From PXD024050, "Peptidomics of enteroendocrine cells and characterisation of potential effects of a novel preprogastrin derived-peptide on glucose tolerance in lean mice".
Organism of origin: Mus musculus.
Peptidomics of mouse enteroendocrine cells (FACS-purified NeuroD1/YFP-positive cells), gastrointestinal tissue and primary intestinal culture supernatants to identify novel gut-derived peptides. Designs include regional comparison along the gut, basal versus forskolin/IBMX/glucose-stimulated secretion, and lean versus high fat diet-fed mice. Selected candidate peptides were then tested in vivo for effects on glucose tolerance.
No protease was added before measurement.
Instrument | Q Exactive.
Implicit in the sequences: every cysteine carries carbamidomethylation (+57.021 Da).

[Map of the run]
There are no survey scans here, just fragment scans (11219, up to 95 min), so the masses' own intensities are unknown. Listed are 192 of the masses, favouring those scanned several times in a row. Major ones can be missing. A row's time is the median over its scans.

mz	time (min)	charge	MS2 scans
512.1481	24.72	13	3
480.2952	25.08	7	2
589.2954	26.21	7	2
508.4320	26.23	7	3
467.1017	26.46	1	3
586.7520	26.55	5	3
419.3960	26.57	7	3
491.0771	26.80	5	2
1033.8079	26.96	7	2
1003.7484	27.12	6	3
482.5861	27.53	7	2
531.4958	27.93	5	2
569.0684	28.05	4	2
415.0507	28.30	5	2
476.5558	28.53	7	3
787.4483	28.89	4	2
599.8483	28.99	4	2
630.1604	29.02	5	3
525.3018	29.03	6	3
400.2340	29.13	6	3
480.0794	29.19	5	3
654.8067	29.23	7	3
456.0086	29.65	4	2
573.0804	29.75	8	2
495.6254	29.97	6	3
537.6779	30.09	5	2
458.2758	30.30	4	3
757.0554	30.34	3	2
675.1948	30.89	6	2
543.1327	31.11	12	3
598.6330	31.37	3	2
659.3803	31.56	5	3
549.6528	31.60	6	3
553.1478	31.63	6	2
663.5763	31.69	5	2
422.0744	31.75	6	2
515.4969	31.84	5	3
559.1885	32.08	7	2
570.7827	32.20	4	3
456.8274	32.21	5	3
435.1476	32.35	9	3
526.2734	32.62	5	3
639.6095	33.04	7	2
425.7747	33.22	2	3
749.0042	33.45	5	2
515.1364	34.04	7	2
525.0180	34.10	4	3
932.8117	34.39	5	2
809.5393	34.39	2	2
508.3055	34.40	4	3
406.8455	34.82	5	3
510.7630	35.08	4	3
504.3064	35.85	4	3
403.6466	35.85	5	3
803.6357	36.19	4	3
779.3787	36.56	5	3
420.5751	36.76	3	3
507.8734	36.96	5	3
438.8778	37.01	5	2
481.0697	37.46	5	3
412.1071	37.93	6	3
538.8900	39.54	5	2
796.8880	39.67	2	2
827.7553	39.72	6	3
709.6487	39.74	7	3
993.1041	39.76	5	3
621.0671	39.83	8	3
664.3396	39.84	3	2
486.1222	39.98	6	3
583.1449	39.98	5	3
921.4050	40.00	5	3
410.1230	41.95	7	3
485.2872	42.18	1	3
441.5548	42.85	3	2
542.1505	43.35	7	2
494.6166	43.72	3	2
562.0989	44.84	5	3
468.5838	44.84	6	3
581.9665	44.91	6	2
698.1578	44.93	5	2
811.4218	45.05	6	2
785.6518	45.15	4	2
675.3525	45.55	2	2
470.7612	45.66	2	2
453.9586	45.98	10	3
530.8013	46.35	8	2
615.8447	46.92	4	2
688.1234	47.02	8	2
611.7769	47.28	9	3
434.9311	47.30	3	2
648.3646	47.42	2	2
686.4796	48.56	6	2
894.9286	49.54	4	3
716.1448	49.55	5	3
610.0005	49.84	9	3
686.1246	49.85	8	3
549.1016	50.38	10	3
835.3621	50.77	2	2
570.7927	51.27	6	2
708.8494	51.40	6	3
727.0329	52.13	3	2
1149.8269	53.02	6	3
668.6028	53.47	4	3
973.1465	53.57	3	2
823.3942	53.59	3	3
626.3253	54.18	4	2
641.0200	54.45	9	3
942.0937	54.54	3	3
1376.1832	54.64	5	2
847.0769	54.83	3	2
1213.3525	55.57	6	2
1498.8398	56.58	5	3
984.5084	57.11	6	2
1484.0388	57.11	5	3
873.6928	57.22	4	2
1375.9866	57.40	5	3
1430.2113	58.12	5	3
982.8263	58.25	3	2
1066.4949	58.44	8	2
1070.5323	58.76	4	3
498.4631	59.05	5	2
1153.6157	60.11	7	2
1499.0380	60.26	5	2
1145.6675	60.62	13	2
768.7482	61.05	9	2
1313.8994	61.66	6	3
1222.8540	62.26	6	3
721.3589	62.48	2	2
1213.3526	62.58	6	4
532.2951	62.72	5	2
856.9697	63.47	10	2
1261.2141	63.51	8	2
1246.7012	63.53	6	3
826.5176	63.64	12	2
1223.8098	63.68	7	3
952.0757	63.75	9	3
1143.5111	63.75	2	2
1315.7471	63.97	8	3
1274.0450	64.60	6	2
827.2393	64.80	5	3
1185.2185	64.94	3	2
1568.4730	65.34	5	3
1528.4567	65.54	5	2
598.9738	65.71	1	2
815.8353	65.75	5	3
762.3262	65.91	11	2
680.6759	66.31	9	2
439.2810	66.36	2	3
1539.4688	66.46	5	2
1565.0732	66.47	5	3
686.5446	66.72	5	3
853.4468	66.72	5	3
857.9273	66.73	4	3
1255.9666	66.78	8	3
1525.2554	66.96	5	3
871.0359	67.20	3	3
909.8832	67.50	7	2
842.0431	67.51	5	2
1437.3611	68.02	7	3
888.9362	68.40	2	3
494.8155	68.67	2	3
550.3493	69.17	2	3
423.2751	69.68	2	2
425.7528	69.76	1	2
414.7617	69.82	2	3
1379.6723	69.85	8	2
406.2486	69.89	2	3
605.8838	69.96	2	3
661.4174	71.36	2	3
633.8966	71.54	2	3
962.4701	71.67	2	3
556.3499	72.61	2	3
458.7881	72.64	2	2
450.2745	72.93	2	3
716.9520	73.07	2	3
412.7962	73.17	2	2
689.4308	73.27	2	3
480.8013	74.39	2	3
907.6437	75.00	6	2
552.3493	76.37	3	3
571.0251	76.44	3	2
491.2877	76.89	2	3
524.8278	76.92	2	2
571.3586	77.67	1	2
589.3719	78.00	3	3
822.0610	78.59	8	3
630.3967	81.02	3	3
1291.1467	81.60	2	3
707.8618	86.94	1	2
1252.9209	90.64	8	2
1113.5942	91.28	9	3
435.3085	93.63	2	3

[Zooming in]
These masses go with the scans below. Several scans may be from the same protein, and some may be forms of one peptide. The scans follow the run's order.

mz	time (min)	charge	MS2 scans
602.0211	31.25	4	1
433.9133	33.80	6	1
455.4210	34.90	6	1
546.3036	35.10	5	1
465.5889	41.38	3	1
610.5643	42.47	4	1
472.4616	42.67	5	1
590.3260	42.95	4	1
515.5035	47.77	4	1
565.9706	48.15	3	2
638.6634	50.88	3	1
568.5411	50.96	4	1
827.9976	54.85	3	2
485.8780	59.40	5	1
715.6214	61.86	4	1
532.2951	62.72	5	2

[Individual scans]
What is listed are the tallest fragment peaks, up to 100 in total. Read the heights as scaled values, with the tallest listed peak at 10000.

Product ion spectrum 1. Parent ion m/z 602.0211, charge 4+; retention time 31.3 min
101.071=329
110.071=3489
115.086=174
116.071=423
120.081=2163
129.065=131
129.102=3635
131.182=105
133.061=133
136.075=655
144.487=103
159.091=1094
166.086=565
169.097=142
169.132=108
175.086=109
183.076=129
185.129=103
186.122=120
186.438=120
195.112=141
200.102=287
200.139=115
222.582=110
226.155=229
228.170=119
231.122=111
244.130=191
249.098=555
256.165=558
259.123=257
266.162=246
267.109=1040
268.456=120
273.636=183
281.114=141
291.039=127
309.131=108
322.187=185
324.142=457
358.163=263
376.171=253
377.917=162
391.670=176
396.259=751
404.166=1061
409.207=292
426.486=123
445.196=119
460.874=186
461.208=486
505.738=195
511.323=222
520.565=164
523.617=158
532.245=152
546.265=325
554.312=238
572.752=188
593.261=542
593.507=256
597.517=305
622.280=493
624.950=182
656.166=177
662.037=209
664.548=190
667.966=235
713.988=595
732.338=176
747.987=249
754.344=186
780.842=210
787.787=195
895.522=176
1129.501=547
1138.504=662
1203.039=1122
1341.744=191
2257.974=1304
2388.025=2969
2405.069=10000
Top hit: [Acetyl]-SHHWGYSKHNGPENWHKDF
Assignment confidence: firm
Source protein: Carbonic anhydrase 2 (Ca2, P00920)
Peak assignments:
- 110.071: imm(H)
- 120.081: imm(F)
- 136.075: imm(Y)
- 159.091: imm(W)
- 166.086: y1
- 249.098: b2-H2O
- 267.109: b2
- 273.636: y4^2
- 281.114: y2
- 309.131: internal-HNG
- 324.142: b5^2
- 358.163: y8^3
- 376.171: a3
- 404.166: b3
- 409.207: y3
- 445.196: b11^3
- 460.874: y11^3
- 520.565: b13^3
- 546.265: y4
- 572.752: b9-H2O^2
- 597.517: prec-H2O^4
- 622.280: y10^2
- 667.966: y16^3
- 732.338: y5
- 1129.501: y9
- 1138.504: y18^2
- 2257.974: y18-H2O

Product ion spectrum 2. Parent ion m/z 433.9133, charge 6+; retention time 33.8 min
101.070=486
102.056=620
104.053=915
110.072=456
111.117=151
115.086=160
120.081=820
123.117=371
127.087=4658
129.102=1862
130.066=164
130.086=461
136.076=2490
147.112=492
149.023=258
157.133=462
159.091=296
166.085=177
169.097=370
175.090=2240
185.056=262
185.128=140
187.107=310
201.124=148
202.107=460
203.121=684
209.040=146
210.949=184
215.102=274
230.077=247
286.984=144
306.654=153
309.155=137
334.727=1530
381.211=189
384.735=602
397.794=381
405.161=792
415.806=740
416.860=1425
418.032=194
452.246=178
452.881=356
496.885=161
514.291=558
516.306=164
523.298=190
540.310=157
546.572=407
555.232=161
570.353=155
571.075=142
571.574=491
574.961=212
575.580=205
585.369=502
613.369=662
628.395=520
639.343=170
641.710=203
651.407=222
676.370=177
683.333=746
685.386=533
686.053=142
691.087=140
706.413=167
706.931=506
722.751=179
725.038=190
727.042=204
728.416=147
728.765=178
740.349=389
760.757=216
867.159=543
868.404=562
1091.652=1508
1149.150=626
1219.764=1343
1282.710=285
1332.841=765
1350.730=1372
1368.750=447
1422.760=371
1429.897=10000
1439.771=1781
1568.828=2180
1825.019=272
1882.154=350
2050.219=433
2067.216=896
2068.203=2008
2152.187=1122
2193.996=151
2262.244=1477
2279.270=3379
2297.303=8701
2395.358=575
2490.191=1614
Top hit: AMVDNWRPAQPLKNRKIKASFK
Assignment confidence: good
Source protein: Carbonic anhydrase 2 (Ca2, P00920)
Peak assignments:
- 101.070: imm(Q)
- 104.053: imm(M)
- 120.081: imm(F)
- 129.102: y1-H2O
- 130.086: y1-NH3
- 147.112: y1
- 159.091: imm(W)
- 169.097: internal-PA
- 175.090: a2
- 187.107: internal-VD-CO
- 215.102: internal-VD
- 230.077: internal-DN
- 381.211: y3
- 452.246: y4
- 706.931: y12-NH3^2
- 1091.652: y9
- 1149.150: y19^2
- 1219.764: y10
- 1332.841: y11
- 1429.897: y12
- 1882.154: y16
- 2050.219: y17-H2O
- 2068.203: y17
- 2279.270: y19-H2O
- 2297.303: y19

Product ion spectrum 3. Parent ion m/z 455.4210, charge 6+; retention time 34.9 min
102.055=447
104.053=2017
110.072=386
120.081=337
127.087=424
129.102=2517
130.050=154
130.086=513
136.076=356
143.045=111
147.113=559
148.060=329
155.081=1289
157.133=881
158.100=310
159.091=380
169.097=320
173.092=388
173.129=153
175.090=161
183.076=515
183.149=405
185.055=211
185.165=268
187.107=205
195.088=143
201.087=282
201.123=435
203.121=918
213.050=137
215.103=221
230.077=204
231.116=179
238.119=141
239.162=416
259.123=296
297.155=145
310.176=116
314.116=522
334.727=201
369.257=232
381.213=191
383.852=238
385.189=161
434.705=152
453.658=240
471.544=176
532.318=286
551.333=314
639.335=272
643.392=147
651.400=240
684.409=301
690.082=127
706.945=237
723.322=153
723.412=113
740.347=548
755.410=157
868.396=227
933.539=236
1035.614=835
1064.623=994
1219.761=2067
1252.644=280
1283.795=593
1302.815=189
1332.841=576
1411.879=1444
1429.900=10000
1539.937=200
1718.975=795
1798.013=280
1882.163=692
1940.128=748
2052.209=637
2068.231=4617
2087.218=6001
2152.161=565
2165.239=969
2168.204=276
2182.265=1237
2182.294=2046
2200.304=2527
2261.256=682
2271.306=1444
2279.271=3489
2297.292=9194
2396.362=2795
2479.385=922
Compared with scan 2, the neutral mass is about 129.05 Da heavier. The peaks in common include scan 2's y1, y3, y10, y11, y12, y16, y17 and y19.
Top hit: EAMVDNWRPAQPLKNRKIKASFK
Assignment confidence: firm
Source protein: Carbonic anhydrase 2 (Ca2, P00920)
Peak assignments:
- 102.055: a1
- 104.053: imm(M)
- 120.081: imm(F)
- 129.102: y1-H2O
- 130.086: y1-NH3
- 147.113: y1
- 159.091: imm(W)
- 169.097: internal-PA
- 173.092: a2
- 183.076: b2-H2O
- 187.107: internal-VD-CO
- 201.087: b2
- 203.121: internal-MV-CO
- 215.103: internal-VD
- 230.077: internal-DN
- 231.116: internal-MV
- 297.155: internal-PAQ
- 314.116: b3-H2O
- 381.213: y3
- 690.082: y17^3
- 706.945: y12-NH3^2
- 1219.761: y10
- 1332.841: y11
- 1411.879: y12-H2O
- 1429.900: y12
- 1539.937: y13-H2O
- 1882.163: y16
- 2068.231: y17
- 2165.239: y18-NH3
- 2182.265: y18
- 2279.271: y19-H2O
- 2297.292: y19
- 2396.362: y20

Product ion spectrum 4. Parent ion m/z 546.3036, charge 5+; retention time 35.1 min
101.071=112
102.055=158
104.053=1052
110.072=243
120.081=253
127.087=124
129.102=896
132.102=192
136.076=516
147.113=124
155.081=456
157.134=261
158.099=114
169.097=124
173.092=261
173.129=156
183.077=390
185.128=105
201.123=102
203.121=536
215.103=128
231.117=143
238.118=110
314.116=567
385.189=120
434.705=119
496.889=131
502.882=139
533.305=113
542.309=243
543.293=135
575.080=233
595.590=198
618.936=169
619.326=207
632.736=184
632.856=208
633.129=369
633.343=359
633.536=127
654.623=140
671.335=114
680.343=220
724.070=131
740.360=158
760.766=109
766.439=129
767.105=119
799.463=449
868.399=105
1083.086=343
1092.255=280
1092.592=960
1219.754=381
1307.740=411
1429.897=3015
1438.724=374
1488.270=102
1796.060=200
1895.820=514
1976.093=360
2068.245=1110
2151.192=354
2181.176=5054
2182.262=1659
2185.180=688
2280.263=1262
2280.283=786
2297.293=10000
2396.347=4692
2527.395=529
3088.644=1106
The same neutral mass as scan 3, in a different charge state and at about the same time. Recurring here: that scan's y1, y10, y12, y17, y18, y19 and y20.
Top hit: EAMVDNWRPAQPLKNRKIKASFK
Assignment confidence: good
Source protein: Carbonic anhydrase 2 (Ca2, P00920)
Peak assignments:
- 101.071: imm(Q)
- 102.055: a1
- 104.053: imm(M)
- 120.081: imm(F)
- 129.102: y1-H2O
- 147.113: y1
- 169.097: internal-PA
- 173.092: a2
- 183.077: b2-H2O
- 203.121: internal-MV-CO
- 215.103: internal-VD
- 231.117: internal-MV
- 314.116: b3-H2O
- 766.439: y19^3
- 799.463: y20^3
- 1219.754: y10
- 1429.897: y12
- 2068.245: y17
- 2182.262: y18
- 2280.263: y19-NH3
- 2297.293: y19
- 2396.347: y20
- 2527.395: y21

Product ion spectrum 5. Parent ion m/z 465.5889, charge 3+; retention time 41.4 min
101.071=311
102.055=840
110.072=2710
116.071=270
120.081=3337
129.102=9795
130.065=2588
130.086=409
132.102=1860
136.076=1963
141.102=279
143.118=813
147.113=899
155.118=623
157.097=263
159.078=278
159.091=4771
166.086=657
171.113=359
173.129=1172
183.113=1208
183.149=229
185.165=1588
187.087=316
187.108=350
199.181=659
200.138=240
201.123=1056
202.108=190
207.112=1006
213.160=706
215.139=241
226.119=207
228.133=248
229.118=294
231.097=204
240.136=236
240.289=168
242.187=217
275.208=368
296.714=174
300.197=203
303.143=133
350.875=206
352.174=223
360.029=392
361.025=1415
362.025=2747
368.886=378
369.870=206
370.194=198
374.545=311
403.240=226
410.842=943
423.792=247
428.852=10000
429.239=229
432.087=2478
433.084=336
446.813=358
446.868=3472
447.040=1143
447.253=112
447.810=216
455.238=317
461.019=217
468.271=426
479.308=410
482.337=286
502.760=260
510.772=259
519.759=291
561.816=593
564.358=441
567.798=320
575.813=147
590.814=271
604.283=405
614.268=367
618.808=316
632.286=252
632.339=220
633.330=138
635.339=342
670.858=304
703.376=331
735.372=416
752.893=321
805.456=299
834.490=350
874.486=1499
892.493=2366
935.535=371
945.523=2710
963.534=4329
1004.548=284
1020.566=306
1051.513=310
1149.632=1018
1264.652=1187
Top hit: VLIRHGESAWNL
Assignment confidence: good
Source protein: Phosphoglycerate mutase 1 (Pgam1, Q9DBJ1)
Peak assignments:
- 102.055: imm(E)
- 110.072: imm(H)
- 132.102: y1
- 159.091: imm(W)
- 185.165: a2
- 213.160: b2
- 228.133: y2-H2O
- 229.118: y2-NH3
- 403.240: b7^2
- 482.337: b4
- 632.339: b11^2
- 805.456: b7
- 874.486: b8-H2O
- 892.493: b8
- 935.535: a9
- 945.523: b9-H2O
- 963.534: b9
- 1051.513: y9-H2O
- 1149.632: b10

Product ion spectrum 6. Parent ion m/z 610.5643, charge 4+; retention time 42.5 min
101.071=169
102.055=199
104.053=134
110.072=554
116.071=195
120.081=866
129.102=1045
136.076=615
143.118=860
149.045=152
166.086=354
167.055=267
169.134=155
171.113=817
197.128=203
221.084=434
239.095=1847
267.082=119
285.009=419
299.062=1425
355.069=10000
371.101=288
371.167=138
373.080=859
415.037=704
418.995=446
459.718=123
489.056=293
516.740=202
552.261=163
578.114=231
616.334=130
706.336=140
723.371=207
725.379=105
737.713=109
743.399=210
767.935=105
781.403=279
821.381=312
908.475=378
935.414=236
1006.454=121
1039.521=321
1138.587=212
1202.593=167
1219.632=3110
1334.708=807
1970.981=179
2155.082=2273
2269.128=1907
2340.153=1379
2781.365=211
Top hit: VANPSHLEAADPVVMGKTKAEQF
Assignment confidence: firm
Source protein: 2-oxoglutarate dehydrogenase complex component E1 (Ogdh, Q60597)
Peak assignments:
- 101.071: imm(Q)
- 102.055: imm(E)
- 104.053: imm(M)
- 110.072: imm(H)
- 120.081: imm(F)
- 143.118: a2
- 166.086: y1
- 171.113: b2
- 706.336: y6-NH3
- 723.371: y6
- 725.379: y13^2
- 908.475: y8
- 1039.521: y9
- 1138.587: y10
- 1202.593: b12
- 1219.632: y11-H2O
- 1334.708: y12
- 1970.981: y18
- 2155.082: y20
- 2269.128: y21
- 2340.153: y22

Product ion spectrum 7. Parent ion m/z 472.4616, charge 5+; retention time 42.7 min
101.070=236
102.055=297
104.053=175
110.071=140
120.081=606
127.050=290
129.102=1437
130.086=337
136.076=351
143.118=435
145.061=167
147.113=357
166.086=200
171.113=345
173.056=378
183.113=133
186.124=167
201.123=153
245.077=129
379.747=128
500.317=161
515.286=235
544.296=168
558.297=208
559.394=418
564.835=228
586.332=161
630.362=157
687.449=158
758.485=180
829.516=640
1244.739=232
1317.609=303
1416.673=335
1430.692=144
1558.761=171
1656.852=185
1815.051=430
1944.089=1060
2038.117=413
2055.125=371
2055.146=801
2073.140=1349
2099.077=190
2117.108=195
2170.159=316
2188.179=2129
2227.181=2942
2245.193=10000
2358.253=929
Top hit: LGDEETVRKAMEAVAAQGKVKK
Assignment confidence: firm
Source protein: Phosphoglycerate mutase 1 (Pgam1, Q9DBJ1)
Peak assignments:
- 101.070: imm(Q)
- 102.055: imm(E)
- 104.053: imm(M)
- 129.102: y1-H2O
- 130.086: y1-NH3
- 143.118: a2
- 145.061: internal-GD-CO
- 147.113: y1
- 171.113: b2
- 173.056: internal-GD
- 183.113: internal-TV-H2O
- 186.124: internal-GK
- 201.123: internal-TV
- 245.077: internal-DE
- 379.747: y7^2
- 500.317: y10^2
- 559.394: y5
- 564.835: y11^2
- 630.362: y12^2
- 687.449: y6
- 758.485: y7
- 829.516: y8
- 1430.692: b13
- 1815.051: y17
- 1944.089: y18
- 2055.146: y19-H2O
- 2073.140: y19
- 2170.159: y20-H2O
- 2188.179: y20
- 2227.181: y21-H2O
- 2245.193: y21

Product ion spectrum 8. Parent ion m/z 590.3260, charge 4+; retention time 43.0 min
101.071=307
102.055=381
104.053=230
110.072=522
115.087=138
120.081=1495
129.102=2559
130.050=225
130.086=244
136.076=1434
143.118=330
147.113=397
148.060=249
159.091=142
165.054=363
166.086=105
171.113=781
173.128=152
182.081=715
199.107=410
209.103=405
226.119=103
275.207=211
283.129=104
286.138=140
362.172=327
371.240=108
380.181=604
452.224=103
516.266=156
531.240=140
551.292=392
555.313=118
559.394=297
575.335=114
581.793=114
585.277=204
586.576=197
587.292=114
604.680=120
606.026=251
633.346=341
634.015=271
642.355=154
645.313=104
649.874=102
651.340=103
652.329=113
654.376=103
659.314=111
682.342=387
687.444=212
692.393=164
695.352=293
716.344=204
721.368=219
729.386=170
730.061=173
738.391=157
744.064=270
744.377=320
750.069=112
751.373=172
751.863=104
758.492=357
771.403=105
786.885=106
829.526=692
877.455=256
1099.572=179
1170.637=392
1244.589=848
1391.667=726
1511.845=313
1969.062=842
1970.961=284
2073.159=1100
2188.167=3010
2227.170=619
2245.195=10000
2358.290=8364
The same neutral mass as scan 7, at another charge and at about the same time. Shared peaks include that scan's y1, y5, y6, y7, y8, y19, y20 and y21.
Top hit: LGDEETVRKAMEAVAAQGKVKK
Assignment confidence: good
Source protein: Phosphoglycerate mutase 1 (Pgam1, Q9DBJ1)
Peak assignments:
- 101.071: imm(Q)
- 102.055: imm(E)
- 104.053: imm(M)
- 129.102: y1-H2O
- 130.086: y1-NH3
- 143.118: a2
- 147.113: y1
- 171.113: b2
- 275.207: y2
- 286.138: b3
- 371.240: y7-NH3^2
- 559.394: y5
- 687.444: y6
- 695.352: b20^3
- 730.061: y20^3
- 758.492: y7
- 829.526: y8
- 1099.572: b10
- 2073.159: y19
- 2188.167: y20
- 2227.170: y21-H2O
- 2245.195: y21
- 2358.290: prec

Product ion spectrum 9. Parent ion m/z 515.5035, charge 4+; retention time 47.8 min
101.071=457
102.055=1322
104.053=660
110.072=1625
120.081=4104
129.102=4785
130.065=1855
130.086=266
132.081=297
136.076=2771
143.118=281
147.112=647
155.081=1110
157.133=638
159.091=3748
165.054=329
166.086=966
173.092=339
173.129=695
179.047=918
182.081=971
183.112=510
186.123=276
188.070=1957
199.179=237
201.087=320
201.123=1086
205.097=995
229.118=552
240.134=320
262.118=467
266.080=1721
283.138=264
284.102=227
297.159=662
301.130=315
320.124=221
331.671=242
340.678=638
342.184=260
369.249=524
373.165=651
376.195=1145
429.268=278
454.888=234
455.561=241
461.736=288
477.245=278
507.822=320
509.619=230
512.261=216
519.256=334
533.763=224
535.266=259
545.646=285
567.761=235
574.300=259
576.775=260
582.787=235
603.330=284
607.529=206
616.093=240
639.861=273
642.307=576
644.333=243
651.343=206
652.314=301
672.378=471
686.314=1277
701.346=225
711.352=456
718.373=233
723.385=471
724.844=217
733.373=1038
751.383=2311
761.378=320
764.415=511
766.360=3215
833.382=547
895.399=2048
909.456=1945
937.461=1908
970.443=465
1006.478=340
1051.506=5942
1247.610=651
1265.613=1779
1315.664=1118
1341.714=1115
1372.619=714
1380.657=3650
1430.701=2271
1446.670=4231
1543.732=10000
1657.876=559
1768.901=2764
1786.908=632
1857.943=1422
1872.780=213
Top hit: IRHGESAWNLENRFSGW
Assignment confidence: firm
Source protein: Phosphoglycerate mutase 1 (Pgam1, Q9DBJ1)
Peak assignments:
- 102.055: imm(E)
- 110.072: imm(H)
- 120.081: imm(F)
- 159.091: imm(W)
- 205.097: y1
- 262.118: y2
- 297.159: b5^2
- 331.671: b6-H2O^2
- 340.678: b6^2
- 376.195: b7^2
- 652.314: y5
- 723.385: a7
- 724.844: y12-H2O^2
- 733.373: b7-H2O
- 751.383: b7
- 766.360: y6
- 895.399: y7
- 937.461: b8
- 1051.506: b9

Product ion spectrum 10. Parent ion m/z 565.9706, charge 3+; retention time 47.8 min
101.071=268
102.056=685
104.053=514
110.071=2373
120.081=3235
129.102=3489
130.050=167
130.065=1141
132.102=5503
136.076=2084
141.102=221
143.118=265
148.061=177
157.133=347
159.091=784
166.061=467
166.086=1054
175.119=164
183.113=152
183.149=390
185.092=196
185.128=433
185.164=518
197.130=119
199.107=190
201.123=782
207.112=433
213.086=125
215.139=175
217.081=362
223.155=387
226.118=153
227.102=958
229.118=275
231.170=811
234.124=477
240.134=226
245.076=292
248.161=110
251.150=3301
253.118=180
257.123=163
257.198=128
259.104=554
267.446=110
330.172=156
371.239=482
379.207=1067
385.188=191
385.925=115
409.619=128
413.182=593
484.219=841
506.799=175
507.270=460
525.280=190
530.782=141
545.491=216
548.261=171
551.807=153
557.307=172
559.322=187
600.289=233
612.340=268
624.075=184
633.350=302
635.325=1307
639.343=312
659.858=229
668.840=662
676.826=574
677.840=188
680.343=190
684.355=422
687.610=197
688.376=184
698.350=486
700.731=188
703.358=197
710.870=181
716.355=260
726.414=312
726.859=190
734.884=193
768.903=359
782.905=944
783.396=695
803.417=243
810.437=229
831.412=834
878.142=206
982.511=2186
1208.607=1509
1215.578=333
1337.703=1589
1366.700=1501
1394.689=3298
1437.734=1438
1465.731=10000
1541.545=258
Top hit: LHQQQPLHPEWAVL
Assignment confidence: firm
Source protein: Methylmalonyl-CoA mutase, mitochondrial (Mmut, P16332)
Peak assignments:
- 101.071: imm(Q)
- 102.056: imm(E)
- 110.071: imm(H)
- 132.102: y1
- 159.091: imm(W)
- 199.107: internal-PE-CO
- 223.155: a2
- 226.118: internal-QP
- 227.102: internal-PE
- 231.170: y2
- 251.150: b2
- 257.123: internal-QQ
- 379.207: b3
- 413.182: internal-PEW
- 484.219: internal-PEWA
- 507.270: b4
- 635.325: b5
- 782.905: b13^2
- 783.396: y13-NH3^2
- 982.511: b8
- 1208.607: b10
- 1366.700: a11
- 1394.689: b11
- 1437.734: a12
- 1465.731: b12

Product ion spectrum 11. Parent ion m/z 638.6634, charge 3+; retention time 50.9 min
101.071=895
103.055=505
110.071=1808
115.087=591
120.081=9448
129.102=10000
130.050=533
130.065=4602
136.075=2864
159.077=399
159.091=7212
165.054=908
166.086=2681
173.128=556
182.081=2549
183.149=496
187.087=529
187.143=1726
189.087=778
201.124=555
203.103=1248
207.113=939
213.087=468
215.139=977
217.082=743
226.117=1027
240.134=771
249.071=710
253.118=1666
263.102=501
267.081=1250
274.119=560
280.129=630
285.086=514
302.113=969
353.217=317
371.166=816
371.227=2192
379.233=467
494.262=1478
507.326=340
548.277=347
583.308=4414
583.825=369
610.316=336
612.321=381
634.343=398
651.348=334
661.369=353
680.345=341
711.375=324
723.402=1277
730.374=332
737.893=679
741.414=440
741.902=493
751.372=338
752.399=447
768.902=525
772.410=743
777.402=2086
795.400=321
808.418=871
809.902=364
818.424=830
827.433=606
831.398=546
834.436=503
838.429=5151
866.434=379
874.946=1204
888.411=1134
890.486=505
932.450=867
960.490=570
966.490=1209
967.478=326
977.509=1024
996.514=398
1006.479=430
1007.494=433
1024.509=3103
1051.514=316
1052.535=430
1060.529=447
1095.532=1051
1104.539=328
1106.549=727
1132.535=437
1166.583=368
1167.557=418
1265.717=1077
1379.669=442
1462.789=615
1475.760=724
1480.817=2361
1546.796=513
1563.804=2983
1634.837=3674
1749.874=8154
Top hit: KELPDPQESIQRAAANF
Assignment confidence: firm
Source protein: Serotransferrin (TF, Q29443, Bos taurus), a common contaminant
Peak assignments:
- 101.071: imm(Q)
- 120.081: imm(F)
- 166.086: y1
- 240.134: b2-H2O
- 263.102: y2-NH3
- 280.129: y2
- 353.217: b3-H2O
- 371.227: b3
- 583.308: b5
- 711.375: b12^2
- 737.893: b13-H2O^2
- 777.402: y7
- 808.418: b7
- 866.434: b16-NH3^2
- 874.946: b16^2
- 890.486: y8
- 960.490: y9-NH3
- 977.509: y9
- 1006.479: b9-H2O
- 1024.509: b9
- 1106.549: y10
- 1475.760: b13-NH3
- 1546.796: b14-NH3
- 1563.804: b14
- 1634.837: b15

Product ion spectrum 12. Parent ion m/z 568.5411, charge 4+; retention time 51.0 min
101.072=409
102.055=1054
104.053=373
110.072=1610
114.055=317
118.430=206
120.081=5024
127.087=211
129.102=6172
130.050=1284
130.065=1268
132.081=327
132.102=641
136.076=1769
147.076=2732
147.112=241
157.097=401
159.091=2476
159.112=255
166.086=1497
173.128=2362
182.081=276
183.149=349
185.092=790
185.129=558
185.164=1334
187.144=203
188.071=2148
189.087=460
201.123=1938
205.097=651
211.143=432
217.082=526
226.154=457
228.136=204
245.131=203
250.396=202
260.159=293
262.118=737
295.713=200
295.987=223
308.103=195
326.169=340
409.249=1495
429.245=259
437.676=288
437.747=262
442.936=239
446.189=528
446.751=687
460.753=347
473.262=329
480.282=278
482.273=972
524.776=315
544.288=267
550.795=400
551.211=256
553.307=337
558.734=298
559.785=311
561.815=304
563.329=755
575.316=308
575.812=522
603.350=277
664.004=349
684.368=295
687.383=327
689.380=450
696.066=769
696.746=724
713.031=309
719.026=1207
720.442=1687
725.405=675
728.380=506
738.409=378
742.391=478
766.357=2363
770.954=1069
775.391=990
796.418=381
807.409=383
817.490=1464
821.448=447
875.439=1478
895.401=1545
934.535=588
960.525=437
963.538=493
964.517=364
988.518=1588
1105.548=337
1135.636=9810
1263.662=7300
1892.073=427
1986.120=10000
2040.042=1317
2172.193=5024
Compared with scan 9, this peptide measures about 212.15 Da heavier. The peaks in common include scan 9's y1, y2, y6 and y7. Shifted by that mass, divided by the ion's charge: that scan's b6^2 to 446.751 (b8^2 here), b7 to 963.538 (b9 here), b7^2 to 482.273 (b9^2 here), b9 to 1263.662 (b11 here).
Top hit: VLIRHGESAWNLENRFSGW
Assignment confidence: good
Source protein: Phosphoglycerate mutase 1 (Pgam1, Q9DBJ1)
Peak assignments:
- 102.055: imm(E)
- 110.072: imm(H)
- 120.081: imm(F)
- 159.091: imm(W)
- 185.164: a2
- 205.097: y1
- 262.118: y2
- 437.747: b8-H2O^2
- 446.751: b8^2
- 473.262: b9-H2O^2
- 482.273: b9^2
- 575.316: b10^2
- 766.357: y6
- 895.401: y7
- 963.538: b9
- 1263.662: b11

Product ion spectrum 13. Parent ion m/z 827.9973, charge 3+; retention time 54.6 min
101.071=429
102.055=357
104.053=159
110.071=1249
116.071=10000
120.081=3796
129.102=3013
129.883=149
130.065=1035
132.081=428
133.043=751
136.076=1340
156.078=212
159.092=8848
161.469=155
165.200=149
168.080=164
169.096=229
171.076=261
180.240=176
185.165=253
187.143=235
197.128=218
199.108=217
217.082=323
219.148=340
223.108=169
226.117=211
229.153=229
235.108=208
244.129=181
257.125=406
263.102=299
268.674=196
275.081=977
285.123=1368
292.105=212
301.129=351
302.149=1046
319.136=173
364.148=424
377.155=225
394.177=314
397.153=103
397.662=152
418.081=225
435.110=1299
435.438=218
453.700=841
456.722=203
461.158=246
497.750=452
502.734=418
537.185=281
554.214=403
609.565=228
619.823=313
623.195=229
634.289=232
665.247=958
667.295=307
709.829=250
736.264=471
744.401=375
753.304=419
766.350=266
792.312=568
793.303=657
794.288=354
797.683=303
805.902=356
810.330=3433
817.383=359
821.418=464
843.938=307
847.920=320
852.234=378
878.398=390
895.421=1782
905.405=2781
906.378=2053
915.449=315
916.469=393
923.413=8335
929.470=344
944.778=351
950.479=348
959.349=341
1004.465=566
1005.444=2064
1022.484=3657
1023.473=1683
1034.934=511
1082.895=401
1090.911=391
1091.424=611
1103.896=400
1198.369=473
Top hit: QQHCQAGLVFDTSCNCCNWP
Assignment confidence: firm
Source protein: Acidic mammalian chitinase (Chia, Q91XA9)
Peak assignments:
- 101.071: a1
- 110.071: imm(H)
- 116.071: y1
- 120.081: imm(F)
- 133.043: imm(C(cam))
- 159.092: imm(W)
- 217.082: internal-DT
- 235.108: internal-FD-CO
- 257.125: b2
- 263.102: internal-FD
- 275.081: internal-CN
- 301.129: internal-NW
- 302.149: y2
- 364.148: internal-FDT
- 377.155: b6^2
- 394.177: b3
- 397.153: b7-NH3^2
- 435.110: internal-CNC
- 453.700: b8-NH3^2
- 461.158: internal-CNW
- 502.734: b9-H2O^2
- 537.185: b4-NH3
- 554.214: b4
- 634.289: b11-NH3^2
- 665.247: b5-NH3
- 736.264: y5
- 753.304: b6
- 792.312: b7-H2O
- 793.303: b7-NH3
- 810.330: b7
- 895.421: a8
- 905.405: b8-H2O
- 906.378: b8-NH3
- 923.413: b8
- 1004.465: b9-H2O
- 1005.444: b9-NH3
- 1022.484: b9
- 1090.911: b18^2

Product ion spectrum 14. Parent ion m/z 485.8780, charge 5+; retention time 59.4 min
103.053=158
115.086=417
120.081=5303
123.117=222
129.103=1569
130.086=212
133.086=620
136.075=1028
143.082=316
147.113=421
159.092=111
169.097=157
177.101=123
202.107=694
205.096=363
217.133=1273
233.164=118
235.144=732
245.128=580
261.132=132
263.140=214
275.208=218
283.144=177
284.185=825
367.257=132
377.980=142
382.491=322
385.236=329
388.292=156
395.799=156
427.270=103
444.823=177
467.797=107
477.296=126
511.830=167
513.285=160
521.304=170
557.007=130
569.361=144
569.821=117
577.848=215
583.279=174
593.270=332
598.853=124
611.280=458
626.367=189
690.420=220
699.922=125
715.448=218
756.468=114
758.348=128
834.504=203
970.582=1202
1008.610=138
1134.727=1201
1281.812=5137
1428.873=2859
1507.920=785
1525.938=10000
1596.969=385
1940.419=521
Top hit: VYFGSGFAAPFFIVRHQLLKK
Assignment confidence: firm
Source protein: Cytochrome c oxidase subunit 7C, mitochondrial (Cox7c, P17665)
Peak assignments:
- 115.086: internal-AA-CO
- 120.081: imm(F)
- 129.103: y1-H2O
- 130.086: y1-NH3
- 136.075: imm(Y)
- 143.082: internal-AA
- 147.113: y1
- 169.097: internal-AP
- 177.101: internal-FG-CO
- 205.096: internal-FG
- 235.144: a2
- 245.128: b2-H2O
- 263.140: b2
- 275.208: y2
- 388.292: y3
- 593.270: b6-H2O
- 611.280: b6
- 758.348: b7
- 834.504: y14^2
- 1134.727: y9
- 1281.812: y10
- 1428.873: y11
- 1525.938: y12
- 1596.969: y13

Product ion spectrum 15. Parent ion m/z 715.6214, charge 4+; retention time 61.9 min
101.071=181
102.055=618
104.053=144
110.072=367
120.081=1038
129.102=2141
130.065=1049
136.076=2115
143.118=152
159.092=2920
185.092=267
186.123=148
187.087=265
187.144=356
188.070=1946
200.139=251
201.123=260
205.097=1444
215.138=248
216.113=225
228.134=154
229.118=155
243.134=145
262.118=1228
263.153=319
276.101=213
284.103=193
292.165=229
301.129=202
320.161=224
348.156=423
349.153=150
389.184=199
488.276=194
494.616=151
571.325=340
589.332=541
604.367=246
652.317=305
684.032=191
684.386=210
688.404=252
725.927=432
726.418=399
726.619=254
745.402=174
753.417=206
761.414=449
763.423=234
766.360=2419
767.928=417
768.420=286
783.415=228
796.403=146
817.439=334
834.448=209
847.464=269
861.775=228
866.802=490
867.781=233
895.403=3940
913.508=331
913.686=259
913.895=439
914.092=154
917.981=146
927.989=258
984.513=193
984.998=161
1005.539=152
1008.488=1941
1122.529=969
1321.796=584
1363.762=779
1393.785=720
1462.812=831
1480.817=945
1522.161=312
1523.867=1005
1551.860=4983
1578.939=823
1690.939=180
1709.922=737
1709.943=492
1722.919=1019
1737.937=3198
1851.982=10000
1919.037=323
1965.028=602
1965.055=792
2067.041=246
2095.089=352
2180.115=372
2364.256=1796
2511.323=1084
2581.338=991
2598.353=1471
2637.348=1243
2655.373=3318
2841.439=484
Compared with scan 12, this peptide measures about 588.32 Da heavier. Recurring here: scan 12's y1, y2, y6 and y7. Moved by the same mass: scan 12's b9 to 1551.860 (b14 here), b11 to 1851.982 (b16 here).
Top hit: [Acetyl]-AAYKLVLIRHGESAWNLENRFSGW
Assignment confidence: firm
Source protein: Phosphoglycerate mutase 1 (Pgam1, Q9DBJ1)
Peak assignments:
- 102.055: imm(E)
- 110.072: imm(H)
- 120.081: imm(F)
- 136.076: imm(Y)
- 159.092: imm(W)
- 185.092: b2
- 187.087: y1-H2O
- 200.139: internal-NL-CO
- 205.097: y1
- 215.138: internal-LE-CO
- 228.134: internal-NL
- 243.134: internal-LE
- 262.118: y2
- 292.165: internal-YK
- 301.129: internal-WN
- 320.161: a3
- 348.156: b3
- 349.153: y3
- 571.325: b5-H2O
- 589.332: b5
- 604.367: b10^2
- 652.317: y5
- 688.404: b6
- 766.360: y6
- 767.928: b14-NH3^2
- 895.403: y7
- 917.981: b16-NH3^2
- 1008.488: y8
- 1122.529: y9
- 1393.785: b12
- 1462.812: b13-H2O
- 1480.817: b13
- 1523.867: a14
- 1551.860: b14
- 1709.943: a15
- 1737.937: b15
- 1851.982: b16
- 1965.055: b17
- 2364.256: b20
- 2511.323: b21
- 2581.338: b22-NH3
- 2598.353: b22
- 2637.348: b23-H2O
- 2655.373: b23

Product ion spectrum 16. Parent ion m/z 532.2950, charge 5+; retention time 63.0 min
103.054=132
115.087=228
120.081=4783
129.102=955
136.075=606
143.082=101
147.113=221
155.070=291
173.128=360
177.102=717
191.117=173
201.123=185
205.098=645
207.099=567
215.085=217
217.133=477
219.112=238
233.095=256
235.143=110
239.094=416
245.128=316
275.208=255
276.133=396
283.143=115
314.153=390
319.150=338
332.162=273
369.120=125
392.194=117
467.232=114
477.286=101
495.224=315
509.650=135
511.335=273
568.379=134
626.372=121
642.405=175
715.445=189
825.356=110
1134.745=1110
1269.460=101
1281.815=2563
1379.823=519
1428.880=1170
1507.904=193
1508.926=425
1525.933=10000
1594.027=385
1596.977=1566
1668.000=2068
Against scan 14, this peptide measures about 232.08 Da heavier. Shared peaks include scan 14's y1, y2, y9, y10, y11, y12 and y13. Moved by the same mass: scan 14's b2 to 495.224 (b4 here).
Top hit: MTVYFGSGFAAPFFIVRHQLLKK
Assignment confidence: firm
Source protein: Cytochrome c oxidase subunit 7C, mitochondrial (Cox7c, P17665)
Peak assignments:
- 115.087: internal-AA-CO
- 120.081: imm(F)
- 129.102: y1-H2O
- 136.075: imm(Y)
- 143.082: internal-AA
- 147.113: y1
- 173.128: internal-TV-CO
- 191.117: internal-FA-CO
- 201.123: internal-TV
- 205.098: a2
- 215.085: b2-H2O
- 217.133: internal-PF-CO
- 219.112: internal-FA
- 233.095: b2
- 245.128: internal-PF
- 275.208: y2
- 276.133: internal-GFA
- 314.153: b3-H2O
- 332.162: b3
- 392.194: internal-PFF
- 467.232: a4
- 495.224: b4
- 511.335: y8^2
- 825.356: b8-H2O
- 1134.745: y9
- 1281.815: y10
- 1428.880: y11
- 1525.933: y12
- 1596.977: y13
- 1668.000: y14

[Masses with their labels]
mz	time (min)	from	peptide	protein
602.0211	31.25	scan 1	[Acetyl]-SHHWGYSKHNGPENWHKDF	Ca2
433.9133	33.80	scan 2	AMVDNWRPAQPLKNRKIKASFK	Ca2
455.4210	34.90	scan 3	EAMVDNWRPAQPLKNRKIKASFK	Ca2
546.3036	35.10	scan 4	EAMVDNWRPAQPLKNRKIKASFK	Ca2
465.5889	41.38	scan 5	VLIRHGESAWNL	Pgam1
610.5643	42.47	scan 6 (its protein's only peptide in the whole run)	VANPSHLEAADPVVMGKTKAEQF	Ogdh (rests on one peptide)
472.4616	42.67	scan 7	LGDEETVRKAMEAVAAQGKVKK	Pgam1
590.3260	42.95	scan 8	LGDEETVRKAMEAVAAQGKVKK	Pgam1
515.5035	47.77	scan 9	IRHGESAWNLENRFSGW	Pgam1
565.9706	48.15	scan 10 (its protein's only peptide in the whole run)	LHQQQPLHPEWAVL	Mmut (rests on one peptide)
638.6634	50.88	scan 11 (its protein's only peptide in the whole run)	KELPDPQESIQRAAANF	TF of Bos taurus, a contaminant (rests on one peptide)
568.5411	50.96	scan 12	VLIRHGESAWNLENRFSGW	Pgam1
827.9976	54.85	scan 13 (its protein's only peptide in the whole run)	QQHCQAGLVFDTSCNCCNWP	Chia (rests on one peptide)
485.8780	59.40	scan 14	VYFGSGFAAPFFIVRHQLLKK	Cox7c
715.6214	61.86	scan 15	[Acetyl]-AAYKLVLIRHGESAWNLENRFSGW	Pgam1
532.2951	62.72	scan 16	MTVYFGSGFAAPFFIVRHQLLKK	Cox7c

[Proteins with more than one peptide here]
- Scans 1, 2, 3 and 4: 3 peptides of Carbonic anhydrase 2 (Ca2, P00920). These scans cover residues 2-20 and 238-260 of its 260 residues.
- Scans 5, 7, 8, 9, 12 and 15: 5 peptides of Phosphoglycerate mutase 1 (Pgam1, Q9DBJ1). These scans cover residues 2-25 and 233-254 of its 254 residues.
- Scans 14 and 16: 2 peptides of Cytochrome c oxidase subunit 7C, mitochondrial (Cox7c, P17665). These scans cover residues 41-63 of its 63 residues.